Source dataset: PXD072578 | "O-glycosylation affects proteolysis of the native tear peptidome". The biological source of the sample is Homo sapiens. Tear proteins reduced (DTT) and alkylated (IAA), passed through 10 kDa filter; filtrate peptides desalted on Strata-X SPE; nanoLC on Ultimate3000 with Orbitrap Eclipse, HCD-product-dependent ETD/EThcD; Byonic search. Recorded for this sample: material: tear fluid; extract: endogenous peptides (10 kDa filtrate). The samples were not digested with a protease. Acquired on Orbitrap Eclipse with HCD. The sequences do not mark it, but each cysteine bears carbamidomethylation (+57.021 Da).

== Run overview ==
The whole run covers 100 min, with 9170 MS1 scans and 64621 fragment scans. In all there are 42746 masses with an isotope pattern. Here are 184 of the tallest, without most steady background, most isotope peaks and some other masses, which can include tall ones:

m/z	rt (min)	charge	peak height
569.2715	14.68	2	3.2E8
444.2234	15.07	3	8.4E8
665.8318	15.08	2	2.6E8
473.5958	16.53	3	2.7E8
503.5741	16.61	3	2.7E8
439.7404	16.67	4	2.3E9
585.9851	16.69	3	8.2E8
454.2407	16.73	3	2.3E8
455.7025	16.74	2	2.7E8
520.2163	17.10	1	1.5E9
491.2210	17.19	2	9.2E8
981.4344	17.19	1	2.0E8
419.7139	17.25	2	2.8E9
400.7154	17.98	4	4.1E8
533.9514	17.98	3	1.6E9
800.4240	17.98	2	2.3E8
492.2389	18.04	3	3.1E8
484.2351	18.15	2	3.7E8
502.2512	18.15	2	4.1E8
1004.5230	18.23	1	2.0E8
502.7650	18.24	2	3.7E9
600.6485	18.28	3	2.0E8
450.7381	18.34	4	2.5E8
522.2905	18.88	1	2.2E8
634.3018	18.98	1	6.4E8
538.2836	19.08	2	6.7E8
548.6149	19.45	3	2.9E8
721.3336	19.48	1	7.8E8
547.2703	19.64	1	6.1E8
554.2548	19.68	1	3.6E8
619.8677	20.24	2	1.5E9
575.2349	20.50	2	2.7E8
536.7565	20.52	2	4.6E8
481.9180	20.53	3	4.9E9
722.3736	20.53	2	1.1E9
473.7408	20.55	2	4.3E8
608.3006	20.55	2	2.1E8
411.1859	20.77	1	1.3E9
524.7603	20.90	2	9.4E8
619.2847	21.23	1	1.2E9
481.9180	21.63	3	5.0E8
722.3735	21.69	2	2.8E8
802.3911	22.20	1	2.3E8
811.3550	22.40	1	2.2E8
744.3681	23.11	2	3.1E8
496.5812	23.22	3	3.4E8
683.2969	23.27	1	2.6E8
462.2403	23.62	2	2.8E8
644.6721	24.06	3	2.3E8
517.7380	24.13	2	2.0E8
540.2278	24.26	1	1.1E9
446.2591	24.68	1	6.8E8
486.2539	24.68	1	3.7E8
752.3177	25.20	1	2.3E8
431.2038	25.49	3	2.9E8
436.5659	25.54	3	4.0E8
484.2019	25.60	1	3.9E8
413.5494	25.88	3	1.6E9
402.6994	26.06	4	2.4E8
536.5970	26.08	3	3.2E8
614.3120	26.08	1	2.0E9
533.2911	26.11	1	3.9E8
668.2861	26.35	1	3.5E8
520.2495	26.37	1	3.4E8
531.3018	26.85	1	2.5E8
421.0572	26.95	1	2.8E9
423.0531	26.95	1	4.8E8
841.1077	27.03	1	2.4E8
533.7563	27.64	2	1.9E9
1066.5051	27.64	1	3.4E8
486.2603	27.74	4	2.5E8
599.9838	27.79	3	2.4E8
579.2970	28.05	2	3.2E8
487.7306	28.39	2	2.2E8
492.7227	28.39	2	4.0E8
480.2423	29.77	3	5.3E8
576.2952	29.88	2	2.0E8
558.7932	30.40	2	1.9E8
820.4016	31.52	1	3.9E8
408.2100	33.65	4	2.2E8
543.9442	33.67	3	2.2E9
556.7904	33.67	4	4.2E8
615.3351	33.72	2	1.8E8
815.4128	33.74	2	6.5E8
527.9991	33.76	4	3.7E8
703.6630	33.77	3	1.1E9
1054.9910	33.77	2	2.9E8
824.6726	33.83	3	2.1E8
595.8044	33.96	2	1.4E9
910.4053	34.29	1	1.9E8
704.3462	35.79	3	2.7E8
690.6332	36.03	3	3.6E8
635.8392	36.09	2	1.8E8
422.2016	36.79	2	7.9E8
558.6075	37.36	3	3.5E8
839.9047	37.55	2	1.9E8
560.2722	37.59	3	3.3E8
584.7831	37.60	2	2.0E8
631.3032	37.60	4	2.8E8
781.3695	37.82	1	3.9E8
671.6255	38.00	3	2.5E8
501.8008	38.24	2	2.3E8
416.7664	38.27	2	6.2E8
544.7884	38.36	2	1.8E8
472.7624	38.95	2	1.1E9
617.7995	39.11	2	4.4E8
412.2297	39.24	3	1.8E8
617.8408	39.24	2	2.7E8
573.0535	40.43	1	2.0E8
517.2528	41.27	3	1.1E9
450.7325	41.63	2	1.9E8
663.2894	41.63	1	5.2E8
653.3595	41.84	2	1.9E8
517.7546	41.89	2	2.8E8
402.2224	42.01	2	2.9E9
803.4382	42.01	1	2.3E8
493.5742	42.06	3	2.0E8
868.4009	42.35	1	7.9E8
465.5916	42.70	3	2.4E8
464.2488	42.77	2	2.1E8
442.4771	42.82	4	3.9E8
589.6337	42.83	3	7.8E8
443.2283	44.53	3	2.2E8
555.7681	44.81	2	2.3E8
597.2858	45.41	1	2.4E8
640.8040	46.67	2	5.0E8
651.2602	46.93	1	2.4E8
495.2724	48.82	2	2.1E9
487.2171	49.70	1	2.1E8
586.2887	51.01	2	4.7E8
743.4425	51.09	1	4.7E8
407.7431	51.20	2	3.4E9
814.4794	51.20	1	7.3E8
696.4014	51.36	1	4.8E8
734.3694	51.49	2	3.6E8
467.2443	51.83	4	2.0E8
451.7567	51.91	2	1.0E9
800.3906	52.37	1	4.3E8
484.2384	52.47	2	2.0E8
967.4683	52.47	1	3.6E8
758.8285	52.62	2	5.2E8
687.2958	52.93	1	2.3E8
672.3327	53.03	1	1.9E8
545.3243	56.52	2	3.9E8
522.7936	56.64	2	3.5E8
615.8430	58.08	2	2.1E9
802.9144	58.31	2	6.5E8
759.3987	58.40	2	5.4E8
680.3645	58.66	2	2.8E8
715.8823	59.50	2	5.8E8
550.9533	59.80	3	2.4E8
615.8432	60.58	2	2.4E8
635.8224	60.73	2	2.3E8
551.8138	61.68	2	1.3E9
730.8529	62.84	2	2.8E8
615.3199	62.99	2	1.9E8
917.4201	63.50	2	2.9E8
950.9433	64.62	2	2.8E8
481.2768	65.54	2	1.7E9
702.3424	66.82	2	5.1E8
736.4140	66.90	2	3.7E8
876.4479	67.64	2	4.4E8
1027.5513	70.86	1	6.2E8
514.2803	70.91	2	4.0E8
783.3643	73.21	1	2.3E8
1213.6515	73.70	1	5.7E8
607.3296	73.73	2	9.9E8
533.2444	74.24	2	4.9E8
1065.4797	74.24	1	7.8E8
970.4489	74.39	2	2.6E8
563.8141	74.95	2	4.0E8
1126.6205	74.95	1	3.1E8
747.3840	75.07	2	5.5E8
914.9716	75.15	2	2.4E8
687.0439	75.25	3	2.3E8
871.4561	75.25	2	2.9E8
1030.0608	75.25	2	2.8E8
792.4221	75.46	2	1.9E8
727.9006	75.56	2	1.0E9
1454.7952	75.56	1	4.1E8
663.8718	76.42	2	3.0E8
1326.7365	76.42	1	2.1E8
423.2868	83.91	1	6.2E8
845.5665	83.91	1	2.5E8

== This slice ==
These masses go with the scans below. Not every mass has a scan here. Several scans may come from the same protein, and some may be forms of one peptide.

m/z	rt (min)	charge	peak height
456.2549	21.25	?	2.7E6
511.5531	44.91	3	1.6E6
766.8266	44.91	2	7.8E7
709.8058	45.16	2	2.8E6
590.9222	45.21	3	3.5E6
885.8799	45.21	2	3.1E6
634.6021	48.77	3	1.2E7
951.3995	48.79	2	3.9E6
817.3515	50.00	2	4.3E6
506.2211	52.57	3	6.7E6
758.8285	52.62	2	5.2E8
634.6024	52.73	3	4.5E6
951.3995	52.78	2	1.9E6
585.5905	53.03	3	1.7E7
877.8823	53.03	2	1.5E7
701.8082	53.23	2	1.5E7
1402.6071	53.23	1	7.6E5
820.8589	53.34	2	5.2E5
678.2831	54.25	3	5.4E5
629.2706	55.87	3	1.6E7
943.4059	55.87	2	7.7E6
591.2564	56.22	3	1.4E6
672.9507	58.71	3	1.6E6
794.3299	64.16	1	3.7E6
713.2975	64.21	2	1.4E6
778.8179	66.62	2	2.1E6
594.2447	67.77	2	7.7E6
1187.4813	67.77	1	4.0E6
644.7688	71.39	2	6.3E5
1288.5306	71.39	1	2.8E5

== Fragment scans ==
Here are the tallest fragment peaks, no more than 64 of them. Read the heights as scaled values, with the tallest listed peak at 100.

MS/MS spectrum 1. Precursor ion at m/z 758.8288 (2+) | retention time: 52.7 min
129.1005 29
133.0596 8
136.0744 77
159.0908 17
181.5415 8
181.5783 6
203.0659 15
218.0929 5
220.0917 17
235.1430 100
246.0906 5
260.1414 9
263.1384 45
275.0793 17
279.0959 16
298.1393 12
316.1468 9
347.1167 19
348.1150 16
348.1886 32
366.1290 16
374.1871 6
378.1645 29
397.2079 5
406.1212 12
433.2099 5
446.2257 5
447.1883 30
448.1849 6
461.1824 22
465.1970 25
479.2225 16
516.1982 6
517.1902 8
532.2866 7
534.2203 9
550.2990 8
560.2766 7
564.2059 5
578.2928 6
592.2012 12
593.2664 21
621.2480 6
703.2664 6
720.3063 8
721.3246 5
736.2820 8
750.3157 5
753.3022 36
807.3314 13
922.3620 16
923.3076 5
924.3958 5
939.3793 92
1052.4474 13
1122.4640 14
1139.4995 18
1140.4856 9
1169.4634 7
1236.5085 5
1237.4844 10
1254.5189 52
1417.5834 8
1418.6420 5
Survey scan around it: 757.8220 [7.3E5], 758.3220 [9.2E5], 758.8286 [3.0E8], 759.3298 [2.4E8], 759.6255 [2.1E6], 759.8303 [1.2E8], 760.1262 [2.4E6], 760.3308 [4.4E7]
Ions assigned:
133.06: y1
136.07: immonium Y
159.09: immonium W
203.07: y2-NH3
218.09: NM-CO internal
220.09: y2
235.14: a2
246.09: NM internal
260.14: MK internal
263.14: b2
275.08: CN internal
279.10: YD internal
298.14: DSI-H2O internal
316.15: DSI internal
347.12: WC internal
348.12: YDS-H2O internal
348.19: y3
366.13: YDS internal
374.19: NMK internal
378.16: b3
406.12: CNM internal
447.19: b4-H2O
461.18: y7-H2O^2
465.20: b4
479.22: y4
560.28: b5-H2O
578.29: b5
592.20: WCNM internal
593.27: y5
736.28: y6-NH3
750.32: precursor-NH3^2
753.30: y6
922.36: y7-NH3
924.40: b7
939.38: y7
1052.45: y8
1122.46: y9-NH3
1139.50: y9
1169.46: b9
1236.51: y10-H2O
1237.48: y10-NH3
1254.52: y10
1417.58: y11
Leading candidate: VYDSIWCNMKSN
Match probability: 99%

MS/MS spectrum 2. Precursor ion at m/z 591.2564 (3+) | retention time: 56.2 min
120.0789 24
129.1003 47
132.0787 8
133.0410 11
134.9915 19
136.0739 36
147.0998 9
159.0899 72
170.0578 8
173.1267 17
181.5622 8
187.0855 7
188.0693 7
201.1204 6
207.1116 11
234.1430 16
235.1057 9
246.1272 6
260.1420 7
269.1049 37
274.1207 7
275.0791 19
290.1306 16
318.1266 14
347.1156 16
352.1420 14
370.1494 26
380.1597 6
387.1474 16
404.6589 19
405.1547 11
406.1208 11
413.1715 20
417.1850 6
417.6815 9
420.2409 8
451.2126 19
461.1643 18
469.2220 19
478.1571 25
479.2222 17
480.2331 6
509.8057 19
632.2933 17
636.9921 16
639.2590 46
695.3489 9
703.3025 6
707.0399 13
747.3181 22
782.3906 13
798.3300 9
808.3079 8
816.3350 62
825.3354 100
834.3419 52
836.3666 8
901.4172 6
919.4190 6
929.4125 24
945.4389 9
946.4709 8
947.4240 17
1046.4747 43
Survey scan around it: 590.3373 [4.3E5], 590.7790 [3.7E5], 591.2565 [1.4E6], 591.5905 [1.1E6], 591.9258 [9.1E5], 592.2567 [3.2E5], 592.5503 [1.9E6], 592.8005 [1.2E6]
Ions assigned:
133.04: immonium C(cam)
136.07: immonium Y
159.09: immonium W
234.14: y2
260.14: MK internal
269.10: b2
275.08: CN internal
347.12: WC internal
352.14: b3-H2O
370.15: b3
404.66: y6-NH3^2
406.12: CNM internal
413.17: y6^2
417.68: b7^2
451.21: b4-H2O
469.22: b4
479.22: y4
632.29: b5
639.26: y5
747.32: b6
808.31: y6-NH3
816.34: b7-H2O
825.34: y6
834.34: b7
929.41: b8-H2O
947.42: b8
Leading candidate: MHTVYDSIWCNMKS
Match probability: 99%

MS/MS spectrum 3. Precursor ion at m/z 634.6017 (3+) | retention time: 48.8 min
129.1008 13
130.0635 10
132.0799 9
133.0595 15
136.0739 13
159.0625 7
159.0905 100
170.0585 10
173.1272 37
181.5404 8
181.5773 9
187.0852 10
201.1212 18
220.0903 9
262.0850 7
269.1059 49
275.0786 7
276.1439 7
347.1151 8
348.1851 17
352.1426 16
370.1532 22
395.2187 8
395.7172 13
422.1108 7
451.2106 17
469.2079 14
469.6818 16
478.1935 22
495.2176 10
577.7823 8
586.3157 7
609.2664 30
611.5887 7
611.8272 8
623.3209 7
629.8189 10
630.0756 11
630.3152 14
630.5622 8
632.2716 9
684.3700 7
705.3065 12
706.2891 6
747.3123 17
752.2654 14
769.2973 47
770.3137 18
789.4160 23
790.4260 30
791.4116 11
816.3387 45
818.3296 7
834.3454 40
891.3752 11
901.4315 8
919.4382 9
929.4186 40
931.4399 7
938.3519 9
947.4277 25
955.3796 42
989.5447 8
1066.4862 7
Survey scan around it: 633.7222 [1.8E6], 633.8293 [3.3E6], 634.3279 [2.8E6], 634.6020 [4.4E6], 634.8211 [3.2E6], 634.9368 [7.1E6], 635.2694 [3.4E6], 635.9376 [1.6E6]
Relative to scan 2, the neutral mass is about 130.04 Da heavier. Recurring here: that scan's b2, b3, b6, b7 and b8. Moved by the same mass, divided by the ion's charge: that scan's y4 to 609.27 (y5 here), y5 to 769.30 (y6 here), y6 to 955.38 (y7 here), y6^2 to 478.19 (y7^2 here).
Ions assigned:
133.06: y1
136.07: immonium Y
159.09: immonium W
173.13: TV-CO internal
201.12: TV internal
220.09: y2
262.09: NM[Oxidation] internal
269.11: b2
275.08: CN internal
347.12: WC internal
348.19: y3
352.14: b3-H2O
370.15: b3
451.21: b4-H2O
469.68: y7-NH3^2
478.19: y7^2
495.22: y4
609.27: y5
747.31: b6
752.27: y6-NH3
769.30: y6
816.34: b7-H2O
834.35: b7
891.38: y7-CH4SO
919.44: a8
929.42: b8-H2O
938.35: y7-NH3
947.43: b8
955.38: y7
Leading candidate: MHTVYDSIWCNM[Oxidation]KSN
Match probability: 99%

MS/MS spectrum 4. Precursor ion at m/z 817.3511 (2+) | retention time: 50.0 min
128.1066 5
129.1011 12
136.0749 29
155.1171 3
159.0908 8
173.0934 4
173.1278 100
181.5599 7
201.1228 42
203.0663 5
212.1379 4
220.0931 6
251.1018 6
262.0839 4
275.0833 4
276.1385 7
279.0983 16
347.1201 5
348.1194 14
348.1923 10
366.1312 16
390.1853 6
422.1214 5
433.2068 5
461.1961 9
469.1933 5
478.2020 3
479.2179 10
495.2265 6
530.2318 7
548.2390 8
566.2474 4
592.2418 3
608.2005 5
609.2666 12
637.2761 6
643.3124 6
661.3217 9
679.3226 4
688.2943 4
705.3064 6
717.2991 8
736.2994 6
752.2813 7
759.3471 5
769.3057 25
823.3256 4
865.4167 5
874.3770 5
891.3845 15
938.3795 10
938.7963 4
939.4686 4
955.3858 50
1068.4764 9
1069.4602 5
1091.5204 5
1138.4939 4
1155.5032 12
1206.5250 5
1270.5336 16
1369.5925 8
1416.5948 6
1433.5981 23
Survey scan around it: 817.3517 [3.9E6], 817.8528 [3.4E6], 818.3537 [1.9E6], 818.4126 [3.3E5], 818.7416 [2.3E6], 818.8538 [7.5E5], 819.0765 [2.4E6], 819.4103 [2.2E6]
Against scan 3, this peptide measures about 268.10 Da lighter. Recurring here: that scan's y2, y3, y4, y5, y6 and y7. Shifted by that mass: that scan's b6 to 479.22 (b4 here), b7 to 566.25 (b5 here), b8 to 679.32 (b6 here).
Ions assigned:
136.07: immonium Y
159.09: immonium W
173.13: a2
201.12: b2
203.07: y2-NH3
220.09: y2
275.08: CN internal
276.14: M[Oxidation]K internal
279.10: YD internal
347.12: WC internal
348.12: YDS-H2O internal
348.19: y3
366.13: YDS internal
390.19: NM[Oxidation]K internal
422.12: CNM[Oxidation] internal
469.19: y7-H2O^2
478.20: y4-NH3
479.22: b4
495.23: y4
548.24: b5-H2O
566.25: b5
592.24: y5-NH3
608.20: WCNM[Oxidation] internal
609.27: y5
661.32: b6-H2O
679.32: b6
705.31: y6-CH4SO
717.30: y11^2
752.28: y6-NH3
769.31: y6
865.42: b7
891.38: y7-CH4SO
955.39: y7
1068.48: y8
1138.49: y9-NH3
1155.50: y9
1206.53: y10-CH4SO
1270.53: y10
1369.59: y11-CH4SO
1433.60: y11
Leading candidate: TVYDSIWCNM[Oxidation]KSN
Match probability: 99%

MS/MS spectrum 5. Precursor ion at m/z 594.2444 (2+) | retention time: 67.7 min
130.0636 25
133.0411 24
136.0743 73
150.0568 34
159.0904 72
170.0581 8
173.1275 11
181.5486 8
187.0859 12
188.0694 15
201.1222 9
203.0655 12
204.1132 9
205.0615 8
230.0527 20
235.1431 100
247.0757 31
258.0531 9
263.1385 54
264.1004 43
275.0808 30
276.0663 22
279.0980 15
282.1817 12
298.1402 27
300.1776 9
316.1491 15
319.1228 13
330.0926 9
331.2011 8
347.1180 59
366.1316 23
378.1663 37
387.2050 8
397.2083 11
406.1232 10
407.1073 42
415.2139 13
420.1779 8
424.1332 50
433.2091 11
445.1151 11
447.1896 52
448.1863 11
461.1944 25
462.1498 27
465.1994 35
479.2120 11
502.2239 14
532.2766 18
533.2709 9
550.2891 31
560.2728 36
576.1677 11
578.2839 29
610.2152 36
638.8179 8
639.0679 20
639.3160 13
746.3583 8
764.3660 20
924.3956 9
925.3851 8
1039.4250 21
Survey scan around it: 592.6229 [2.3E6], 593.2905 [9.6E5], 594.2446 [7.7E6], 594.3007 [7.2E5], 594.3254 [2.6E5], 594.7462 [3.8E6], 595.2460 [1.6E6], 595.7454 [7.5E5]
Relative to scan 1, this peptide measures about 329.17 Da lighter. Recurring here: scan 1's b2, b3, b4, b5 and b7. Moved by the same mass: scan 1's y4 to 150.06 (y1 here), y5 to 264.10 (y2 here), y6 to 424.13 (y3 here), y7 to 610.22 (y4 here).
Ions assigned:
136.07: immonium Y
150.06: y1
159.09: immonium W
173.13: SI-CO internal
201.12: SI internal
203.07: DS internal
235.14: a2
247.08: y2-NH3
263.14: b2
264.10: y2
275.08: CN internal
279.10: YD internal
298.14: DSI-H2O internal
316.15: DSI internal
319.12: WC-CO internal
347.12: WC internal
366.13: YDS internal
378.17: b3
387.21: SIW internal
406.12: y3-H2O
407.11: y3-NH3
424.13: y3
447.19: b4-H2O
465.20: b4
479.21: YDSI internal
550.29: a5
560.27: b5-H2O
578.28: b5
610.22: y4
746.36: b6-H2O
764.37: b6
924.40: b7
Leading candidate: VYDSIWCNM
Match probability: 99%

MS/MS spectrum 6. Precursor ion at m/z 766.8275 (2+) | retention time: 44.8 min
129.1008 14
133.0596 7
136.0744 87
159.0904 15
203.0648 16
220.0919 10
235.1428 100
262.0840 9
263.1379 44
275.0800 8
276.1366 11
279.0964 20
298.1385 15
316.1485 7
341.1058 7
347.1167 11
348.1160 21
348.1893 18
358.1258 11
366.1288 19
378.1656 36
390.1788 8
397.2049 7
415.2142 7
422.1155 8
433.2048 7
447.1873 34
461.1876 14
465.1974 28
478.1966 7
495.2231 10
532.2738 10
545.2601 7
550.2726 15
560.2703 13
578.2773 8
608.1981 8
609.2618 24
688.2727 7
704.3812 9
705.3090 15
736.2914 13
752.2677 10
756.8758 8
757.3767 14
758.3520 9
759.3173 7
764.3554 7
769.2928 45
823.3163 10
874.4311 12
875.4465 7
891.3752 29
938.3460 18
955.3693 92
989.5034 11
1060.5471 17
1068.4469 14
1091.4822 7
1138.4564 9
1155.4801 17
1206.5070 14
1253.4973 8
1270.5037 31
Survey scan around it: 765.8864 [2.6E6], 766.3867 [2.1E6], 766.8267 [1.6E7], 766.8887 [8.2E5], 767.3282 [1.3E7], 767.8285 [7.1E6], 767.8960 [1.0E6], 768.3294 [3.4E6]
Compared with scan 1, this peptide measures about 16.00 Da heavier. Recurring here: that scan's b2, b3, b4, y1, y2 and y3. Shifted by that mass: scan 1's y4 to 495.22, y5 to 609.26, y6 to 769.29, y7 to 955.37, y8 to 1068.45.
Ions assigned:
133.06: y1
136.07: immonium Y
159.09: immonium W
203.06: y2-NH3
220.09: y2
235.14: a2
262.08: NM[Oxidation] internal
263.14: b2
275.08: CN internal
276.14: M[Oxidation]K internal
279.10: YD internal
298.14: DSI-H2O internal
316.15: DSI internal
347.12: WC internal
348.12: YDS-H2O internal
348.19: y3
366.13: YDS internal
378.17: b3
390.18: NM[Oxidation]K internal
422.12: CNM[Oxidation] internal
447.19: b4-H2O
465.20: b4
478.20: y7^2
495.22: y4
560.27: b5-H2O
578.28: b5
609.26: y5
752.27: y6-NH3
764.36: b6
769.29: y6
891.38: y7-CH4SO
938.35: y7-NH3
955.37: y7
1068.45: y8
1091.48: y9-CH4SO
1138.46: y9-NH3
1155.48: y9
1206.51: y10-CH4SO
1253.50: y10-NH3
1270.50: y10
Leading candidate: VYDSIWCNM[Oxidation]KSN
Match probability: 99%

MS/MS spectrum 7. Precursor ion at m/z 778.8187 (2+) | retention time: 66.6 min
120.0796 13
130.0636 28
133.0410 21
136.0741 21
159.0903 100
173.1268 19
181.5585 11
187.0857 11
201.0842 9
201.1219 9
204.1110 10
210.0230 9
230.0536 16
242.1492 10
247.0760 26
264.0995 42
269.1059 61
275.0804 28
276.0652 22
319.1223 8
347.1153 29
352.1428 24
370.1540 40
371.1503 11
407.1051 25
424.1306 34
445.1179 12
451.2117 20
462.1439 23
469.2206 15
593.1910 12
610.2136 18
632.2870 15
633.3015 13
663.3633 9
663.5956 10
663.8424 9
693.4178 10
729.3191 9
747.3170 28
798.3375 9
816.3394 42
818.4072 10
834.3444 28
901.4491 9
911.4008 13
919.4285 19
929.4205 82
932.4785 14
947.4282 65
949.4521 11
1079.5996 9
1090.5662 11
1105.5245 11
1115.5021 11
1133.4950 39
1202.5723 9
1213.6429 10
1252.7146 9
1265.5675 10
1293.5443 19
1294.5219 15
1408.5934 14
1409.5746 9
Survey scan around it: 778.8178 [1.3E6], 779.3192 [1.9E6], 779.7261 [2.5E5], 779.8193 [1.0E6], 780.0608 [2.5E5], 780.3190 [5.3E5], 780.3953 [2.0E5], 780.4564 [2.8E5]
Compared with scan 2, this peptide measures about 215.12 Da lighter. Shared peaks include scan 2's b2, b3, b4, b5, b6, b7 and b8. Moved by the same mass: scan 2's y4 to 264.10 (y2 here), y5 to 424.13 (y3 here), y6 to 610.21 (y4 here).
Ions assigned:
136.07: immonium Y
159.09: immonium W
173.13: TV-CO internal
201.12: TV internal
247.08: y2-NH3
264.10: y2
269.11: b2
275.08: CN internal
319.12: WC-CO internal
347.12: WC internal
352.14: b3-H2O
370.15: b3
407.11: y3-NH3
424.13: y3
451.21: b4-H2O
469.22: b4
593.19: y4-NH3
610.21: y4
632.29: b5
747.32: b6
816.34: b7-H2O
834.34: b7
919.43: a8
929.42: b8-H2O
947.43: b8
1115.50: b9-H2O
1133.50: b9
1293.54: b10
Leading candidate: MHTVYDSIWCNM
Match probability: 99%

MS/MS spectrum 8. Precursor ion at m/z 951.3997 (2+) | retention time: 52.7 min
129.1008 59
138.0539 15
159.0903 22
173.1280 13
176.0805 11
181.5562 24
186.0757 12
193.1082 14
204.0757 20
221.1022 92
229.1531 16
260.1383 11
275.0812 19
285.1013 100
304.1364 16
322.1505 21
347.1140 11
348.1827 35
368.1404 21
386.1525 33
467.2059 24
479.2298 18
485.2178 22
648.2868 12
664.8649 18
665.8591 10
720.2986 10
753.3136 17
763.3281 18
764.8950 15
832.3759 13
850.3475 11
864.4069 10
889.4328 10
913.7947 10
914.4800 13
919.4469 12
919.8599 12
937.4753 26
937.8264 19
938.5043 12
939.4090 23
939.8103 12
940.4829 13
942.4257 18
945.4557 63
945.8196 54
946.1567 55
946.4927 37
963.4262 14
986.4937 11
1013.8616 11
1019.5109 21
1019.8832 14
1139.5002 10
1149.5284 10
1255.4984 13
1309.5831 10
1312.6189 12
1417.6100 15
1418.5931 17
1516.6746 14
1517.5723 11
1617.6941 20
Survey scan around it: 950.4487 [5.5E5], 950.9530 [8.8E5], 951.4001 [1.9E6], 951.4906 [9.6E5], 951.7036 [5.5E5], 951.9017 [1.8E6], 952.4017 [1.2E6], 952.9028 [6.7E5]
Against scan 1, this peptide measures about 385.14 Da heavier. Shared peaks include scan 1's y3, y4, y6, y9 and y11. Moved by the same mass: that scan's b2 to 648.29 (b5 here), b4 to 850.35 (b7 here), b5 to 963.43 (b8 here).
Ions assigned:
159.09: immonium W
221.10: b2-CH4SO
285.10: b2
322.15: b3-CH4SO
348.18: y3
368.14: b3-H2O
386.15: b3
467.21: b4-H2O
479.23: y4
485.22: b4
648.29: b5
753.31: y6
850.35: b7
963.43: b8
1139.50: y9
1417.61: y11
1516.67: y12
1617.69: y13
Leading candidate: M[Oxidation]HTVYDSIWCNMKSN
Match probability: 99%

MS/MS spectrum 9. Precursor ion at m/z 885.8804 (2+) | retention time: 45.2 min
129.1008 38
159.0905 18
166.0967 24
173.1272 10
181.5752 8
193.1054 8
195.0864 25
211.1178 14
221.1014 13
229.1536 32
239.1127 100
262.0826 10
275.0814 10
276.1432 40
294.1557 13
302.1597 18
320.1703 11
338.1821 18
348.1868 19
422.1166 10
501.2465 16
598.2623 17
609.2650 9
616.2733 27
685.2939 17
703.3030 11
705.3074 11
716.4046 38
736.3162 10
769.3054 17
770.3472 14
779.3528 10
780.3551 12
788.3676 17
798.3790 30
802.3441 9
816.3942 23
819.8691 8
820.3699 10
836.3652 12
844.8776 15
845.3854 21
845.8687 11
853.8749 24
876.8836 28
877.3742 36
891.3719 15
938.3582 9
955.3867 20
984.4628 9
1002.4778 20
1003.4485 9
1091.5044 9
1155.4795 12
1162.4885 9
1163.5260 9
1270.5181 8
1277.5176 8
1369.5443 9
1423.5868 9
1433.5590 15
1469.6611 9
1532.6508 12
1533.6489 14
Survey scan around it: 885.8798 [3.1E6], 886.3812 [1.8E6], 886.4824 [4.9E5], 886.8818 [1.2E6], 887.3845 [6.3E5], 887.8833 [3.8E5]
Relative to scan 3, this peptide measures about 131.04 Da lighter. The peaks in common include scan 3's y3, y5, y6 and y7. Moved by the same mass: scan 3's b3 to 239.11 (b2 here), b6 to 616.27 (b5 here), b7 to 703.30 (b6 here), b8 to 816.39 (b7 here).
Ions assigned:
159.09: immonium W
211.12: a2
221.10: b2-H2O
239.11: b2
275.08: CN internal
320.17: b3-H2O
338.18: b3
348.19: y3
422.12: CNM[Oxidation] internal
501.25: b4
598.26: b5-H2O
609.27: y5
616.27: b5
685.29: b6-H2O
703.30: b6
769.31: y6
798.38: b7-H2O
816.39: b7
819.87: b13^2
820.37: b13^2+i
876.88: precursor-H2O^2
877.37: precursor-NH3^2
891.37: y7-CH4SO
938.36: y7-NH3
955.39: y7
984.46: b8-H2O
1002.48: b8
1155.48: y9
1162.49: b9
1270.52: y10
1423.59: b11
1433.56: y11
1532.65: y12
1533.65: b12-H2O
Leading candidate: HTVYDSIWCNM[Oxidation]KSN
Match probability: 99%

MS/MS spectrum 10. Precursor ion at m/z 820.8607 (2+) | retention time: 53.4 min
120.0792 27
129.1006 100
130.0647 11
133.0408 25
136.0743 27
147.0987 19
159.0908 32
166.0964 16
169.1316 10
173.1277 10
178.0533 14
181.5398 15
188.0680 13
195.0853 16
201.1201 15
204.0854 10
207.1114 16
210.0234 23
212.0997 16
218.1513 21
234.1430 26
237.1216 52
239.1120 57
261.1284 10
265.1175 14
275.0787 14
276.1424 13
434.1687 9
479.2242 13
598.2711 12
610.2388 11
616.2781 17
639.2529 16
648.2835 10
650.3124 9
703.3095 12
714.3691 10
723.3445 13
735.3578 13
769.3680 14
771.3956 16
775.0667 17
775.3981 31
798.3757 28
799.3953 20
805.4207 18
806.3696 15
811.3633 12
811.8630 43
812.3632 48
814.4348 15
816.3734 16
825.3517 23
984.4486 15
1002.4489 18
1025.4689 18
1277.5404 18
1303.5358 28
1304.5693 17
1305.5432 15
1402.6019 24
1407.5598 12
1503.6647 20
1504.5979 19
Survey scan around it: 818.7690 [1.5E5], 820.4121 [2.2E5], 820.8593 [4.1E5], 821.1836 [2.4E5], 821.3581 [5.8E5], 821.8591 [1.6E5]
Relative to scan 2, this peptide measures about 131.04 Da lighter. Recurring here: that scan's y2, y4, y5 and y6. Moved by the same mass: scan 2's b3 to 239.11 (b2 here), b6 to 616.28 (b5 here), b7 to 703.31 (b6 here), b8 to 816.37 (b7 here).
Ions assigned:
133.04: immonium C(cam)
136.07: immonium Y
159.09: immonium W
234.14: y2
239.11: b2
479.22: y4
598.27: b5-H2O
616.28: b5
639.25: y5
703.31: b6
798.38: b7-H2O
811.86: precursor-H2O^2
812.36: precursor-NH3^2
816.37: b7
825.35: y6
984.45: b8-H2O
1002.45: b8
1025.47: y8
1303.54: y10
1402.60: y11
1407.56: b11
1503.66: y12
Leading candidate: HTVYDSIWCNMKS
Match probability: 99%

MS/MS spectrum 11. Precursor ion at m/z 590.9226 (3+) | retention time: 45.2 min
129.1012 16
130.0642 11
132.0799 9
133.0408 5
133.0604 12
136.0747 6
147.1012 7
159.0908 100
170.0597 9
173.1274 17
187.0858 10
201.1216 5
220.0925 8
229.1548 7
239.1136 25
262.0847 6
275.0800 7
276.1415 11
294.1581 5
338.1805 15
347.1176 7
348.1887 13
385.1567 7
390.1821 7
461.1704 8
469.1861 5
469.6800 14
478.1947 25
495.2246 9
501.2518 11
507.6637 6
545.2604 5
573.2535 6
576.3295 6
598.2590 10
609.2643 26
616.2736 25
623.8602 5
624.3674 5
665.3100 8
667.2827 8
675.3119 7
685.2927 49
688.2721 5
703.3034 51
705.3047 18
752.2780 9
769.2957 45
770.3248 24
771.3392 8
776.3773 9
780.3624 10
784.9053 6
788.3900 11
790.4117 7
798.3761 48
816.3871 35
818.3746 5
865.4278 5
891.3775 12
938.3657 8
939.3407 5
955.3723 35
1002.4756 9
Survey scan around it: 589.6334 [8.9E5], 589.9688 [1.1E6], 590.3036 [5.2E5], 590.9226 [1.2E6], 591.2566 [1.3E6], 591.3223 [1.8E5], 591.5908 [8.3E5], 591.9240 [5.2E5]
Same neutral mass as scan 9, at another charge and at about the same time. The peaks in common include that scan's b5, b6, b7, b8, y3, y5, y6 and y7.
Ions assigned:
133.06: y1
136.07: immonium Y
159.09: immonium W
173.13: TV-CO internal
201.12: TV internal
220.09: y2
239.11: b2
262.08: NM[Oxidation] internal
275.08: CN internal
338.18: b3
347.12: WC internal
348.19: y3
385.16: y6^2
390.18: NM[Oxidation]K internal
469.19: y7-H2O^2
469.68: y7-NH3^2
478.19: y7^2
495.22: y4
501.25: b4
598.26: b5-H2O
609.26: y5
616.27: b5
675.31: a6
685.29: b6-H2O
703.30: b6
752.28: y6-NH3
769.30: y6
788.39: a7
798.38: b7-H2O
816.39: b7
891.38: y7-CH4SO
955.37: y7
1002.48: b8
Leading candidate: HTVYDSIWCNM[Oxidation]KSN
Match probability: 99%

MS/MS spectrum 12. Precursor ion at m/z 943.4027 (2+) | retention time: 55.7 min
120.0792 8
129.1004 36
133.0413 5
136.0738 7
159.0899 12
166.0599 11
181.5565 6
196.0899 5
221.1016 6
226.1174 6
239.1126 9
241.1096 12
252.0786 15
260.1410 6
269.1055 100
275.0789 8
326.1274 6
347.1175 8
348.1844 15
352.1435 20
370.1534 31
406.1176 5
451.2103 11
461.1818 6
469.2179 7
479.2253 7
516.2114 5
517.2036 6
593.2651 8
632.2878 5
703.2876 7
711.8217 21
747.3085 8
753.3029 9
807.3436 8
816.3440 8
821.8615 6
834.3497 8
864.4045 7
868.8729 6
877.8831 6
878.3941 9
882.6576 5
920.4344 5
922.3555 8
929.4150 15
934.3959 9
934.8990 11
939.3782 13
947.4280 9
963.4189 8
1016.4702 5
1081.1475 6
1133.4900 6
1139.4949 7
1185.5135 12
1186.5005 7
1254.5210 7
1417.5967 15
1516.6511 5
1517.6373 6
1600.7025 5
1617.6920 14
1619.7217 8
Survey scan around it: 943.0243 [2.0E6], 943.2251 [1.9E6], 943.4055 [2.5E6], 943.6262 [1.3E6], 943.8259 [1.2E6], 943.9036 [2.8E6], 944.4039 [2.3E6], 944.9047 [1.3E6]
Relative to scan 3, this peptide measures about 15.99 Da lighter. The peaks in common include scan 3's b2, b3, b6, b7, b8 and y3. Moved by the same mass: scan 3's y4 to 479.23, y5 to 593.27, y6 to 753.30, y7 to 939.38.
Ions assigned:
133.04: immonium C(cam)
136.07: immonium Y
159.09: immonium W
221.10: HT-H2O internal
239.11: HT internal
241.11: a2
260.14: MK internal
269.11: b2
275.08: CN internal
347.12: WC internal
348.18: y3
352.14: b3-H2O
370.15: b3
406.12: CNM internal
451.21: b4-H2O
461.18: y7-H2O^2
469.22: b4
479.23: y4
593.27: y5
632.29: b5
747.31: b6
753.30: y6
816.34: b7-H2O
834.35: b7
868.87: b14-NH3^2
877.88: y14^2
922.36: y7-NH3
929.42: b8-H2O
934.40: precursor-H2O^2
934.90: precursor-NH3^2
939.38: y7
947.43: b8
1133.49: b9
1139.49: y9
1254.52: y10
1417.60: y11
1516.65: y12
1600.70: y13-NH3
1617.69: y13
Leading candidate: MHTVYDSIWCNMKSN
Match probability: 99%

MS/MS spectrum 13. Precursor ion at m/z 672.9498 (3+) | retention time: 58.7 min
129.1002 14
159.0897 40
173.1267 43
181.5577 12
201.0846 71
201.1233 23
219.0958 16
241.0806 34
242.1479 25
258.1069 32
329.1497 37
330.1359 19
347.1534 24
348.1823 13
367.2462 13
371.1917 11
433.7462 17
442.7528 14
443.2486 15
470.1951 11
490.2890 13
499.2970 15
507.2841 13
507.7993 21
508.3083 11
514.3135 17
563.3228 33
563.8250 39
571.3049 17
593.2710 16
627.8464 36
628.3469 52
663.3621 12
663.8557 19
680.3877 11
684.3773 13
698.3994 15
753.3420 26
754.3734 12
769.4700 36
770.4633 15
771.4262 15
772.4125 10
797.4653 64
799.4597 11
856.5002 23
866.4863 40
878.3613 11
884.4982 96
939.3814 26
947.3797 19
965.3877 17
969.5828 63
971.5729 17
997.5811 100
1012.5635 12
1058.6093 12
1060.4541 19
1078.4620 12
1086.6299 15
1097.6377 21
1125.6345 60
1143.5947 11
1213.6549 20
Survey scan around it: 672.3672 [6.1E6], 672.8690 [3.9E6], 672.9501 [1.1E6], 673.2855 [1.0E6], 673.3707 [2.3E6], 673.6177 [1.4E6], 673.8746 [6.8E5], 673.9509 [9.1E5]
Against scan 12, the neutral mass is about 131.04 Da heavier. Shared peaks include that scan's y5 and y7. Moved by the same mass: scan 12's b6 to 878.36 (b7 here), b7 to 965.39 (b8 here), b8 to 1078.46 (b9 here).
Ions assigned:
159.09: immonium W
470.20: y7^2
593.27: y5
878.36: b7
939.38: y7
947.38: b8-H2O
965.39: b8
1060.45: b9-H2O
1078.46: b9
Leading candidate: MMHTVYDSIWCNMKSN
Match probability: 90%

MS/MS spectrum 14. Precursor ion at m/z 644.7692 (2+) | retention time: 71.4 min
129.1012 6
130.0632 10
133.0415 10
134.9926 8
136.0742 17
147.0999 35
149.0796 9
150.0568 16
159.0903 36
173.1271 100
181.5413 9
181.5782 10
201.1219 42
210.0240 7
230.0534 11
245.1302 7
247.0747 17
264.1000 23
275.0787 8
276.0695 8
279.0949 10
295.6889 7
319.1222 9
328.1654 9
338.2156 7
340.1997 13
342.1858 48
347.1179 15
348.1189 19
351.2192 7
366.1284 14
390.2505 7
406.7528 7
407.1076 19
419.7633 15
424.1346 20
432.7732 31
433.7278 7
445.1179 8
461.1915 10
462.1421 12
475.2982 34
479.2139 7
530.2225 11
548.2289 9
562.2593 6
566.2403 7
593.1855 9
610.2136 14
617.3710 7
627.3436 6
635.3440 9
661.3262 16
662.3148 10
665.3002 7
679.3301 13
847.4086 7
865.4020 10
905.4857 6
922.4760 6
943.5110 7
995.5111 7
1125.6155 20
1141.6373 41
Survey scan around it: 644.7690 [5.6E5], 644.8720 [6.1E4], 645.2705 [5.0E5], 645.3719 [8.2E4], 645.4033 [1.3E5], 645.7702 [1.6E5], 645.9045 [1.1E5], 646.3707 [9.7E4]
Relative to scan 5, this peptide measures about 101.05 Da heavier. The peaks in common include scan 5's y1, y2, y3 and y4. Shifted by that mass: scan 5's b3 to 479.21 (b4 here), b4 to 566.24 (b5 here), b5 to 679.33 (b6 here), b6 to 865.40 (b7 here).
Ions assigned:
133.04: immonium C(cam)
136.07: immonium Y
150.06: y1
159.09: immonium W
173.13: a2
201.12: b2
247.07: y2-NH3
264.10: y2
275.08: CN internal
279.09: YD internal
319.12: WC-CO internal
347.12: WC internal
348.12: YDS-H2O internal
366.13: YDS internal
407.11: y3-NH3
424.13: y3
479.21: b4
548.23: b5-H2O
566.24: b5
593.19: y4-NH3
610.21: y4
661.33: b6-H2O
679.33: b6
847.41: b7-H2O
865.40: b7
Leading candidate: TVYDSIWCNM
Match probability: 99%

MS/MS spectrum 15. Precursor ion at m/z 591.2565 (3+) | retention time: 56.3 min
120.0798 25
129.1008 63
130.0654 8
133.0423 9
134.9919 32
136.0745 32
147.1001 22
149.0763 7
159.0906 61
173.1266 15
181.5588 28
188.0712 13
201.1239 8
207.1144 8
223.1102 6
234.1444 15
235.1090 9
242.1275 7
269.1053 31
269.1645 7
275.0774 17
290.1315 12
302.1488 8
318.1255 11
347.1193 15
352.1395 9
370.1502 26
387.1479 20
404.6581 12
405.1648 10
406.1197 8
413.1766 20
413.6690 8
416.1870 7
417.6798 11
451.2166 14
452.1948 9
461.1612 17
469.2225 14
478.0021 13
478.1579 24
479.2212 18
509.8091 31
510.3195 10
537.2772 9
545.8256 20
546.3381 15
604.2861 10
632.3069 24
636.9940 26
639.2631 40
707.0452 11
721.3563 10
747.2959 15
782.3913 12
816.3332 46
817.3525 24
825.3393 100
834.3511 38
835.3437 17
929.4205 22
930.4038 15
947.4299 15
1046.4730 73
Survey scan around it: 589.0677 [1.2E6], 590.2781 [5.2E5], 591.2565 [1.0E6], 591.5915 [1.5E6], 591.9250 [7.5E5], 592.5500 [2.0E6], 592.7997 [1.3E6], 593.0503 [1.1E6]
The same precursor as scan 2 and at about the same time. The peaks in common include that scan's b7, b7^2, b8, y2, y4, y5, y6 and y6^2.
Ions assigned:
133.04: immonium C(cam)
136.07: immonium Y
159.09: immonium W
173.13: TV-CO internal
201.12: TV internal
234.14: y2
269.11: b2
347.12: WC internal
352.14: b3-H2O
370.15: b3
404.66: y6-NH3^2
406.12: CNM internal
413.18: y6^2
417.68: b7^2
451.22: b4-H2O
461.16: WCN internal
469.22: b4
479.22: y4
639.26: y5
816.33: b7-H2O
825.34: y6
834.35: b7
929.42: b8-H2O
947.43: b8
Leading candidate: MHTVYDSIWCNMKS
Match probability: 99%

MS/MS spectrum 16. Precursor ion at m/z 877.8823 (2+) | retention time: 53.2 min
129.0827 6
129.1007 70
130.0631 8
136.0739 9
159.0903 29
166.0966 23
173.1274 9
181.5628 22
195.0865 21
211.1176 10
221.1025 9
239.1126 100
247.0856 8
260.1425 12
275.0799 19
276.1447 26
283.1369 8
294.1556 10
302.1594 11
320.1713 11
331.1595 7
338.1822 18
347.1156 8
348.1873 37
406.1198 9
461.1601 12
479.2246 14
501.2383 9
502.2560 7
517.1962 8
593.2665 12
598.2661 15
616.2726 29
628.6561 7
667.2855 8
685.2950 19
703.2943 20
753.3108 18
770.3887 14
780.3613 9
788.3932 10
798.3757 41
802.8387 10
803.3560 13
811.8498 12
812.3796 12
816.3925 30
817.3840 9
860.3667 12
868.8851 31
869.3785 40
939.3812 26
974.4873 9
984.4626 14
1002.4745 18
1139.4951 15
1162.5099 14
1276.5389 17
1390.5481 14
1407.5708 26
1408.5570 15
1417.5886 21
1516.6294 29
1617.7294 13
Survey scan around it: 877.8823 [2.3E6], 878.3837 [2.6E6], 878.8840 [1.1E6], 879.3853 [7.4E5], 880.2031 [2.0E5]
Compared with scan 11, the neutral mass is about 16.00 Da lighter. Shared peaks include scan 11's b2, b3, b5, b6, b7, b8 and y3. Moved by the same mass: scan 11's y4 to 479.22, y5 to 593.27, y6 to 753.31, y7 to 939.38.
Ions assigned:
136.07: immonium Y
159.09: immonium W
211.12: a2
221.10: b2-H2O
239.11: b2
247.09: CN-CO internal
260.14: MK internal
275.08: CN internal
320.17: b3-H2O
331.16: y3-NH3
338.18: b3
347.12: WC internal
348.19: y3
406.12: CNM internal
461.16: WCN internal
479.22: y4
501.24: b4
593.27: y5
598.27: b5-H2O
616.27: b5
685.30: b6-H2O
703.29: b6
753.31: y6
788.39: a7
798.38: b7-H2O
802.84: b13-H2O^2
803.36: b13-NH3^2
811.85: b13^2
816.39: b7
868.89: precursor-H2O^2
869.38: precursor-NH3^2
939.38: y7
984.46: b8-H2O
1002.47: b8
1139.50: y9
1162.51: b9
1276.54: b10
1390.55: b11-NH3
1407.57: b11
1417.59: y11
1516.63: y12
1617.73: y13
Leading candidate: HTVYDSIWCNMKSN
Match probability: 99%

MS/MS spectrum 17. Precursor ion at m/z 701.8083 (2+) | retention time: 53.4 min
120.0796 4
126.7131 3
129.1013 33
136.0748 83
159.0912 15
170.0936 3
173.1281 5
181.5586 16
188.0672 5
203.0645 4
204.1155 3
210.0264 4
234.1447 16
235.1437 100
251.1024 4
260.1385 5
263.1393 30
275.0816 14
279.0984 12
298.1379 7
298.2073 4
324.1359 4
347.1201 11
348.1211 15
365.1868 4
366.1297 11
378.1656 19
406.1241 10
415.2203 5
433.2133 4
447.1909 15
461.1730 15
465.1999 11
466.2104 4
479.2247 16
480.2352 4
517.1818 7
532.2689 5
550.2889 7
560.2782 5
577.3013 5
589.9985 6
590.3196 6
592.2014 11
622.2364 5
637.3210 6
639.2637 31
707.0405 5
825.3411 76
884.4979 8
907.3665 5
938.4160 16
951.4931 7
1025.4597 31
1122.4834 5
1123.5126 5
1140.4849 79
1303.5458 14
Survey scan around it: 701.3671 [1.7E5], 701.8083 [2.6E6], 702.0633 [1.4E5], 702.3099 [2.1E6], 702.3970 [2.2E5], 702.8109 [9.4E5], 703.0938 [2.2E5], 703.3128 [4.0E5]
Against scan 1, the neutral mass is about 114.04 Da lighter. Shared peaks include that scan's b2, b3 and b4. Shifted by that mass: that scan's y3 to 234.14 (y2 here), y4 to 365.19 (y3 here), y5 to 479.22 (y4 here), y6 to 639.26 (y5 here), y7 to 825.34 (y6 here).
Ions assigned:
136.07: immonium Y
159.09: immonium W
203.06: DS internal
234.14: y2
235.14: a2
251.10: YD-CO internal
263.14: b2
275.08: CN internal
279.10: YD internal
347.12: WC internal
348.12: YDS-H2O internal
365.19: y3
366.13: YDS internal
378.17: b3
406.12: CNM internal
447.19: b4-H2O
465.20: b4
479.22: y4
560.28: b5-H2O
592.20: WCNM internal
622.24: y5-NH3
639.26: y5
825.34: y6
938.42: y7
1025.46: y8
1122.48: y9-H2O
1140.48: y9
1303.55: y10
Leading candidate: VYDSIWCNMKS
Match probability: 99%

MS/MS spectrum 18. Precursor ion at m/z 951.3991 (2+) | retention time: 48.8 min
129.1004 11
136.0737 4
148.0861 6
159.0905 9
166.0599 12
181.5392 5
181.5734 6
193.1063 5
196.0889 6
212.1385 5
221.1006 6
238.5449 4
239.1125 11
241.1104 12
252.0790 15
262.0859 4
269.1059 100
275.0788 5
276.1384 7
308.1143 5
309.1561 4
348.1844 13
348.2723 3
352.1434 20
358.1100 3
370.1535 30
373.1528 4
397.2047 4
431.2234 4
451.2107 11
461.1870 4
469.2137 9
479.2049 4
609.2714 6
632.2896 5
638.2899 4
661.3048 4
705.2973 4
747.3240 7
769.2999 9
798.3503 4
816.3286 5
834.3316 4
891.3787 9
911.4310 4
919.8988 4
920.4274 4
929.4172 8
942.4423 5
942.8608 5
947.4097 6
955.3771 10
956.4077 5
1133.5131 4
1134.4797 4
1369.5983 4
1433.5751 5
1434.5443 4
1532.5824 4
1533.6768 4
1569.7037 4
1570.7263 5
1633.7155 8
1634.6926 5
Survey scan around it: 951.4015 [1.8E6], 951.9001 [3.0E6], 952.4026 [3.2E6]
Same neutral mass as scan 3, in a different charge state and at about the same time. The peaks in common include scan 3's b2, b3, b6, b7, y3, y5, y6 and y7.
Ions assigned:
136.07: immonium Y
159.09: immonium W
239.11: HT internal
241.11: a2
262.09: NM[Oxidation] internal
269.11: b2
275.08: CN internal
276.14: M[Oxidation]K internal
348.18: y3
352.14: b3-H2O
370.15: b3
431.22: y4-CH4SO
451.21: b4-H2O
469.21: b4
609.27: y5
632.29: b5
705.30: y6-CH4SO
747.32: b6
769.30: y6
816.33: b7-H2O
834.33: b7
891.38: y7-CH4SO
929.42: b8-H2O
955.38: y7
1133.51: b9
1433.58: y11
1569.70: y13-CH4SO
1633.72: y13
Leading candidate: MHTVYDSIWCNM[Oxidation]KSN
Match probability: 99%

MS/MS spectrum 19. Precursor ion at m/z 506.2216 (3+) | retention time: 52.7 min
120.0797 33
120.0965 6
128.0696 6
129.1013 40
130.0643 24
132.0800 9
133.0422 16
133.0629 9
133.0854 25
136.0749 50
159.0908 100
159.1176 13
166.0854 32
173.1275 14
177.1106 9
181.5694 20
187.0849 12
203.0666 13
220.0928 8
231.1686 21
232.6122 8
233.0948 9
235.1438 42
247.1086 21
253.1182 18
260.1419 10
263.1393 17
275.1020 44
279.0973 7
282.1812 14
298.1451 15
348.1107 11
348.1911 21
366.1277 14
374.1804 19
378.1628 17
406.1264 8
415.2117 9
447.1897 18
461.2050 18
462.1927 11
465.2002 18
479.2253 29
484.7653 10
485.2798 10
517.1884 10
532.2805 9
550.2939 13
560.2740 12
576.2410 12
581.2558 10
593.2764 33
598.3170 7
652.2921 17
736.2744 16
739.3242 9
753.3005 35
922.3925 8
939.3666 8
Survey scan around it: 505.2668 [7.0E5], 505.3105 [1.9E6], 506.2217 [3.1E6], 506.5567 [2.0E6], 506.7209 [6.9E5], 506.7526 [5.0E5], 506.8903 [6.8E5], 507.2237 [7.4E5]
Same neutral mass as scan 1, at another charge and at about the same time. The peaks in common include that scan's b4, y1, y2, y3, y4, y5, y6 and y7.
Ions assigned:
133.04: immonium C(cam)
133.06: y1
136.07: immonium Y
159.09: immonium W
166.09: y3-NH3^2
203.07: y2-NH3
220.09: y2
235.14: a2
260.14: MK internal
263.14: b2
279.10: YD internal
348.19: y3
366.13: YDS internal
378.16: b3
447.19: b4-H2O
462.19: y4-NH3
465.20: b4
479.23: y4
560.27: b5-H2O
576.24: y5-NH3
593.28: y5
736.27: y6-NH3
753.30: y6
939.37: y7
Leading candidate: VYDSIWCNMKSN
Match probability: 99%

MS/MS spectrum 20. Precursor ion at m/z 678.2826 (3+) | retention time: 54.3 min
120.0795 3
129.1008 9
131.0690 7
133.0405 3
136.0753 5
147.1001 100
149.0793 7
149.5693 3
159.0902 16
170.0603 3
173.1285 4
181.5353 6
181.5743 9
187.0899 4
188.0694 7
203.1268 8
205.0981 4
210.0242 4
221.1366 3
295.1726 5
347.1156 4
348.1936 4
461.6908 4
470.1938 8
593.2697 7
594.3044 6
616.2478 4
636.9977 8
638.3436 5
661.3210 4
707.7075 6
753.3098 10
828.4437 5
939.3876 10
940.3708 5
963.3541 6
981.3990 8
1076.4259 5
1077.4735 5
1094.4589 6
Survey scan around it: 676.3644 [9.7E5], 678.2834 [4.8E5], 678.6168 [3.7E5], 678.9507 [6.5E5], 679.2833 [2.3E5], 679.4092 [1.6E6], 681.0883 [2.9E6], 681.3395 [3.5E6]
Relative to scan 13, this peptide measures about 16.00 Da heavier. Shared peaks include that scan's y5, y7 and y7^2. Shifted by that mass: that scan's b8 to 981.40, b9 to 1094.46.
Ions assigned:
136.08: immonium Y
159.09: immonium W
348.19: y3
470.19: y7^2
593.27: y5
616.25: b5
753.31: y6
939.39: y7
963.35: b8-H2O
981.40: b8
1094.46: b9
Leading candidate: M[Oxidation]MHTVYDSIWCNMKSN
Match probability: 50%
Other contenders: MM[Oxidation]HTVYDSIWCNMKSN, probability 35%

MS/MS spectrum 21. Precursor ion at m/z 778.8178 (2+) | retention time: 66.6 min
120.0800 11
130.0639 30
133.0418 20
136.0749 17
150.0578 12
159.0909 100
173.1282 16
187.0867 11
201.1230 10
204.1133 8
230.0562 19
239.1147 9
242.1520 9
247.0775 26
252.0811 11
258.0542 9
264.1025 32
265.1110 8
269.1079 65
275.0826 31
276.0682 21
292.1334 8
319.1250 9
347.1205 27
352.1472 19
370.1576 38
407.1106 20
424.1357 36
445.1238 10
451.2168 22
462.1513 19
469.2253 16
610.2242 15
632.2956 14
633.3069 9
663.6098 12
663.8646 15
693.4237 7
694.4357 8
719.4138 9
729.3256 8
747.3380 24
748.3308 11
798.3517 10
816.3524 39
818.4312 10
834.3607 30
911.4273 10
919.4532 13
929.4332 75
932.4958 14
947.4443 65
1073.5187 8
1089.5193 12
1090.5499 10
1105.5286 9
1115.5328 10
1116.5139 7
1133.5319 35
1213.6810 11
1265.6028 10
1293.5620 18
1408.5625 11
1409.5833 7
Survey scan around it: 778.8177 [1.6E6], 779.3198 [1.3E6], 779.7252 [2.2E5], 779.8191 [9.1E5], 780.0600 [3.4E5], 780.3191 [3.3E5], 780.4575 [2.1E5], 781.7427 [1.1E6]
The same precursor as scan 7 and at about the same time. Recurring here: that scan's b4, b5, b7, b8, b10, y2, y3 and y4.
Ions assigned:
136.07: immonium Y
150.06: y1
159.09: immonium W
173.13: TV-CO internal
201.12: TV internal
239.11: HT internal
247.08: y2-NH3
264.10: y2
269.11: b2
275.08: CN internal
319.13: WC-CO internal
347.12: WC internal
352.15: b3-H2O
370.16: b3
407.11: y3-NH3
424.14: y3
451.22: b4-H2O
469.23: b4
610.22: y4
632.30: b5
816.35: b7-H2O
834.36: b7
929.43: b8-H2O
947.44: b8
1105.53: a9
1133.53: b9
1293.56: b10
1408.56: y11-NH3
Leading candidate: MHTVYDSIWCNM
Match probability: 99%

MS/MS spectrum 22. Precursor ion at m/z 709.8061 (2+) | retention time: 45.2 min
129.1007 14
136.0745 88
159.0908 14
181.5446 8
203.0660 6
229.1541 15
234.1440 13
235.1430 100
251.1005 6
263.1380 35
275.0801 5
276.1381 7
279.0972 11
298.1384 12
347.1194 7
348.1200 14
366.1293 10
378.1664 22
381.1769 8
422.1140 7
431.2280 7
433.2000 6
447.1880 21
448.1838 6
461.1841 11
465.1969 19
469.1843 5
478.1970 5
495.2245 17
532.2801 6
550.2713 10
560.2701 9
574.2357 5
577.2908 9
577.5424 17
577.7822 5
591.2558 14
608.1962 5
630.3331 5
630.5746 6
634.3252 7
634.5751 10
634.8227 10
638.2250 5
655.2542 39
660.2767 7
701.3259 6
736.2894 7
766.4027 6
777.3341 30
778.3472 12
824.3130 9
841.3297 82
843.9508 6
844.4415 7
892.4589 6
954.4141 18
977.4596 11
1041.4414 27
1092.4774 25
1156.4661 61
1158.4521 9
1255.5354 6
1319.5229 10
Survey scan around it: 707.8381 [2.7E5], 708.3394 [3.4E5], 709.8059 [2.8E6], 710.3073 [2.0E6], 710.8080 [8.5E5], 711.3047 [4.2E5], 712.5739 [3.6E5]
Against scan 17, this peptide measures about 16.00 Da heavier. The peaks in common include that scan's b2, b3, b4 and y2. Moved by the same mass: that scan's y3 to 381.18, y4 to 495.22, y5 to 655.25, y6 to 841.33, y7 to 954.41.
Ions assigned:
136.07: immonium Y
159.09: immonium W
203.07: DS internal
234.14: y2
235.14: a2
251.10: YD-CO internal
263.14: b2
275.08: CN internal
276.14: M[Oxidation]K internal
279.10: YD internal
348.12: YDS-H2O internal
366.13: YDS internal
378.17: b3
381.18: y3
422.11: CNM[Oxidation] internal
447.19: b4-H2O
465.20: b4
478.20: y4-NH3
495.22: y4
560.27: b5-H2O
591.26: y5-CH4SO
608.20: WCNM[Oxidation] internal
638.23: y5-NH3
655.25: y5
660.28: y10^2
777.33: y6-CH4SO
824.31: y6-NH3
841.33: y6
954.41: y7
1041.44: y8
1092.48: y9-CH4SO
1156.47: y9
1255.54: y10-CH4SO
1319.52: y10
Leading candidate: VYDSIWCNM[Oxidation]KS
Match probability: 99%

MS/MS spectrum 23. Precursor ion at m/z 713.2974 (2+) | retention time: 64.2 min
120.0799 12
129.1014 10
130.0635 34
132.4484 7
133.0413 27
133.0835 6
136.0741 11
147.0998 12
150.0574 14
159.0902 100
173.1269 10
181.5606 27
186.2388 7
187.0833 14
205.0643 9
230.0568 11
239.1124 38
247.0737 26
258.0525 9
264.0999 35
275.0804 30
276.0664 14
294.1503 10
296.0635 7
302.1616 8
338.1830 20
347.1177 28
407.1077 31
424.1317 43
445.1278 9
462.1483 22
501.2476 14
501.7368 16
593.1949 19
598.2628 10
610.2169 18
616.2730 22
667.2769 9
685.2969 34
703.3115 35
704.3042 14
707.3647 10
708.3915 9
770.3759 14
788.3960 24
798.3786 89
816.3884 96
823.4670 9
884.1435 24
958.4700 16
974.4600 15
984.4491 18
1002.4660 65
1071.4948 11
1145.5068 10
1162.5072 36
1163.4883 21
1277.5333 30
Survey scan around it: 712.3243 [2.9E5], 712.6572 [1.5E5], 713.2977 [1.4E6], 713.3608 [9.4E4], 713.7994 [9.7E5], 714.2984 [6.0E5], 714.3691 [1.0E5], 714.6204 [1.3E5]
Against scan 21, the neutral mass is about 131.04 Da lighter. Recurring here: scan 21's y1, y2, y3 and y4. Moved by the same mass: that scan's b3 to 239.11 (b2 here), b4 to 338.18 (b3 here), b5 to 501.25 (b4 here), b7 to 703.31 (b6 here), b8 to 816.39 (b7 here).
Ions assigned:
133.04: immonium C(cam)
136.07: immonium Y
150.06: y1
159.09: immonium W
239.11: b2
247.07: y2-NH3
264.10: y2
275.08: CN internal
338.18: b3
347.12: WC internal
407.11: y3-NH3
424.13: y3
501.25: b4
501.74: b8^2
593.19: y4-NH3
598.26: b5-H2O
610.22: y4
616.27: b5
685.30: b6-H2O
703.31: b6
704.30: precursor-H2O^2
788.40: a7
798.38: b7-H2O
816.39: b7
984.45: b8-H2O
1002.47: b8
1162.51: b9
Leading candidate: HTVYDSIWCNM
Match probability: 99%

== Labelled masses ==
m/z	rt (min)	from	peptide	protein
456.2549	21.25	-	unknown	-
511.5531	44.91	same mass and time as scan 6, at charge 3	VYDSIWCNM[Oxidation]KSN	SCGB2A1
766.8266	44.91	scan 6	VYDSIWCNM[Oxidation]KSN	SCGB2A1
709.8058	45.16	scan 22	VYDSIWCNM[Oxidation]KS	SCGB2A1
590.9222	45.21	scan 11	HTVYDSIWCNM[Oxidation]KSN	SCGB2A1
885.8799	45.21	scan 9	HTVYDSIWCNM[Oxidation]KSN	SCGB2A1
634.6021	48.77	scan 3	MHTVYDSIWCNM[Oxidation]KSN	SCGB2A1
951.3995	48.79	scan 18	MHTVYDSIWCNM[Oxidation]KSN	SCGB2A1
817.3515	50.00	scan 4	TVYDSIWCNM[Oxidation]KSN	SCGB2A1
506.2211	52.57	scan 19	VYDSIWCNMKSN	SCGB2A1
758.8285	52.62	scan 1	VYDSIWCNMKSN	SCGB2A1
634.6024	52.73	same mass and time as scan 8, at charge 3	M[Oxidation]HTVYDSIWCNMKSN	SCGB2A1
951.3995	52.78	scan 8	M[Oxidation]HTVYDSIWCNMKSN	SCGB2A1
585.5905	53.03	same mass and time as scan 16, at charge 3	HTVYDSIWCNMKSN	SCGB2A1
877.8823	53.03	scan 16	HTVYDSIWCNMKSN	SCGB2A1
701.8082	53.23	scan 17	VYDSIWCNMKS	SCGB2A1
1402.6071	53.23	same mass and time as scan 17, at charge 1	VYDSIWCNMKS	SCGB2A1
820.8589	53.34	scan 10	HTVYDSIWCNMKS	SCGB2A1
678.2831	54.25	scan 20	M[Oxidation]MHTVYDSIWCNMKSN (site uncertain)	SCGB2A1
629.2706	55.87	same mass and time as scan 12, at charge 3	MHTVYDSIWCNMKSN	SCGB2A1
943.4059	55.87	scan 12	MHTVYDSIWCNMKSN	SCGB2A1
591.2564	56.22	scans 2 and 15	MHTVYDSIWCNMKS	SCGB2A1
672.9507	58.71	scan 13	MMHTVYDSIWCNMKSN	SCGB2A1
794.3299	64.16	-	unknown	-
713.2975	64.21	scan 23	HTVYDSIWCNM	SCGB2A1
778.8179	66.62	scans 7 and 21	MHTVYDSIWCNM	SCGB2A1
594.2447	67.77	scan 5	VYDSIWCNM	SCGB2A1
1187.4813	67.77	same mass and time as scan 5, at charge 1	VYDSIWCNM	SCGB2A1
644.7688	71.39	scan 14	TVYDSIWCNM	SCGB2A1
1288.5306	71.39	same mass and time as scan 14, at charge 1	TVYDSIWCNM	SCGB2A1

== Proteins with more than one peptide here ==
- Scans 1, 2, 3, 4, 5, 6, 7, 8, 9, 10, 11, 12, 13, 14, 15, 16, 17, 18, 19, 20, 21, 22 and 23: 12 peptides of Mammaglobin-B (SCGB2A1, O75556). These scans cover residues 80-95 of its 95 residues.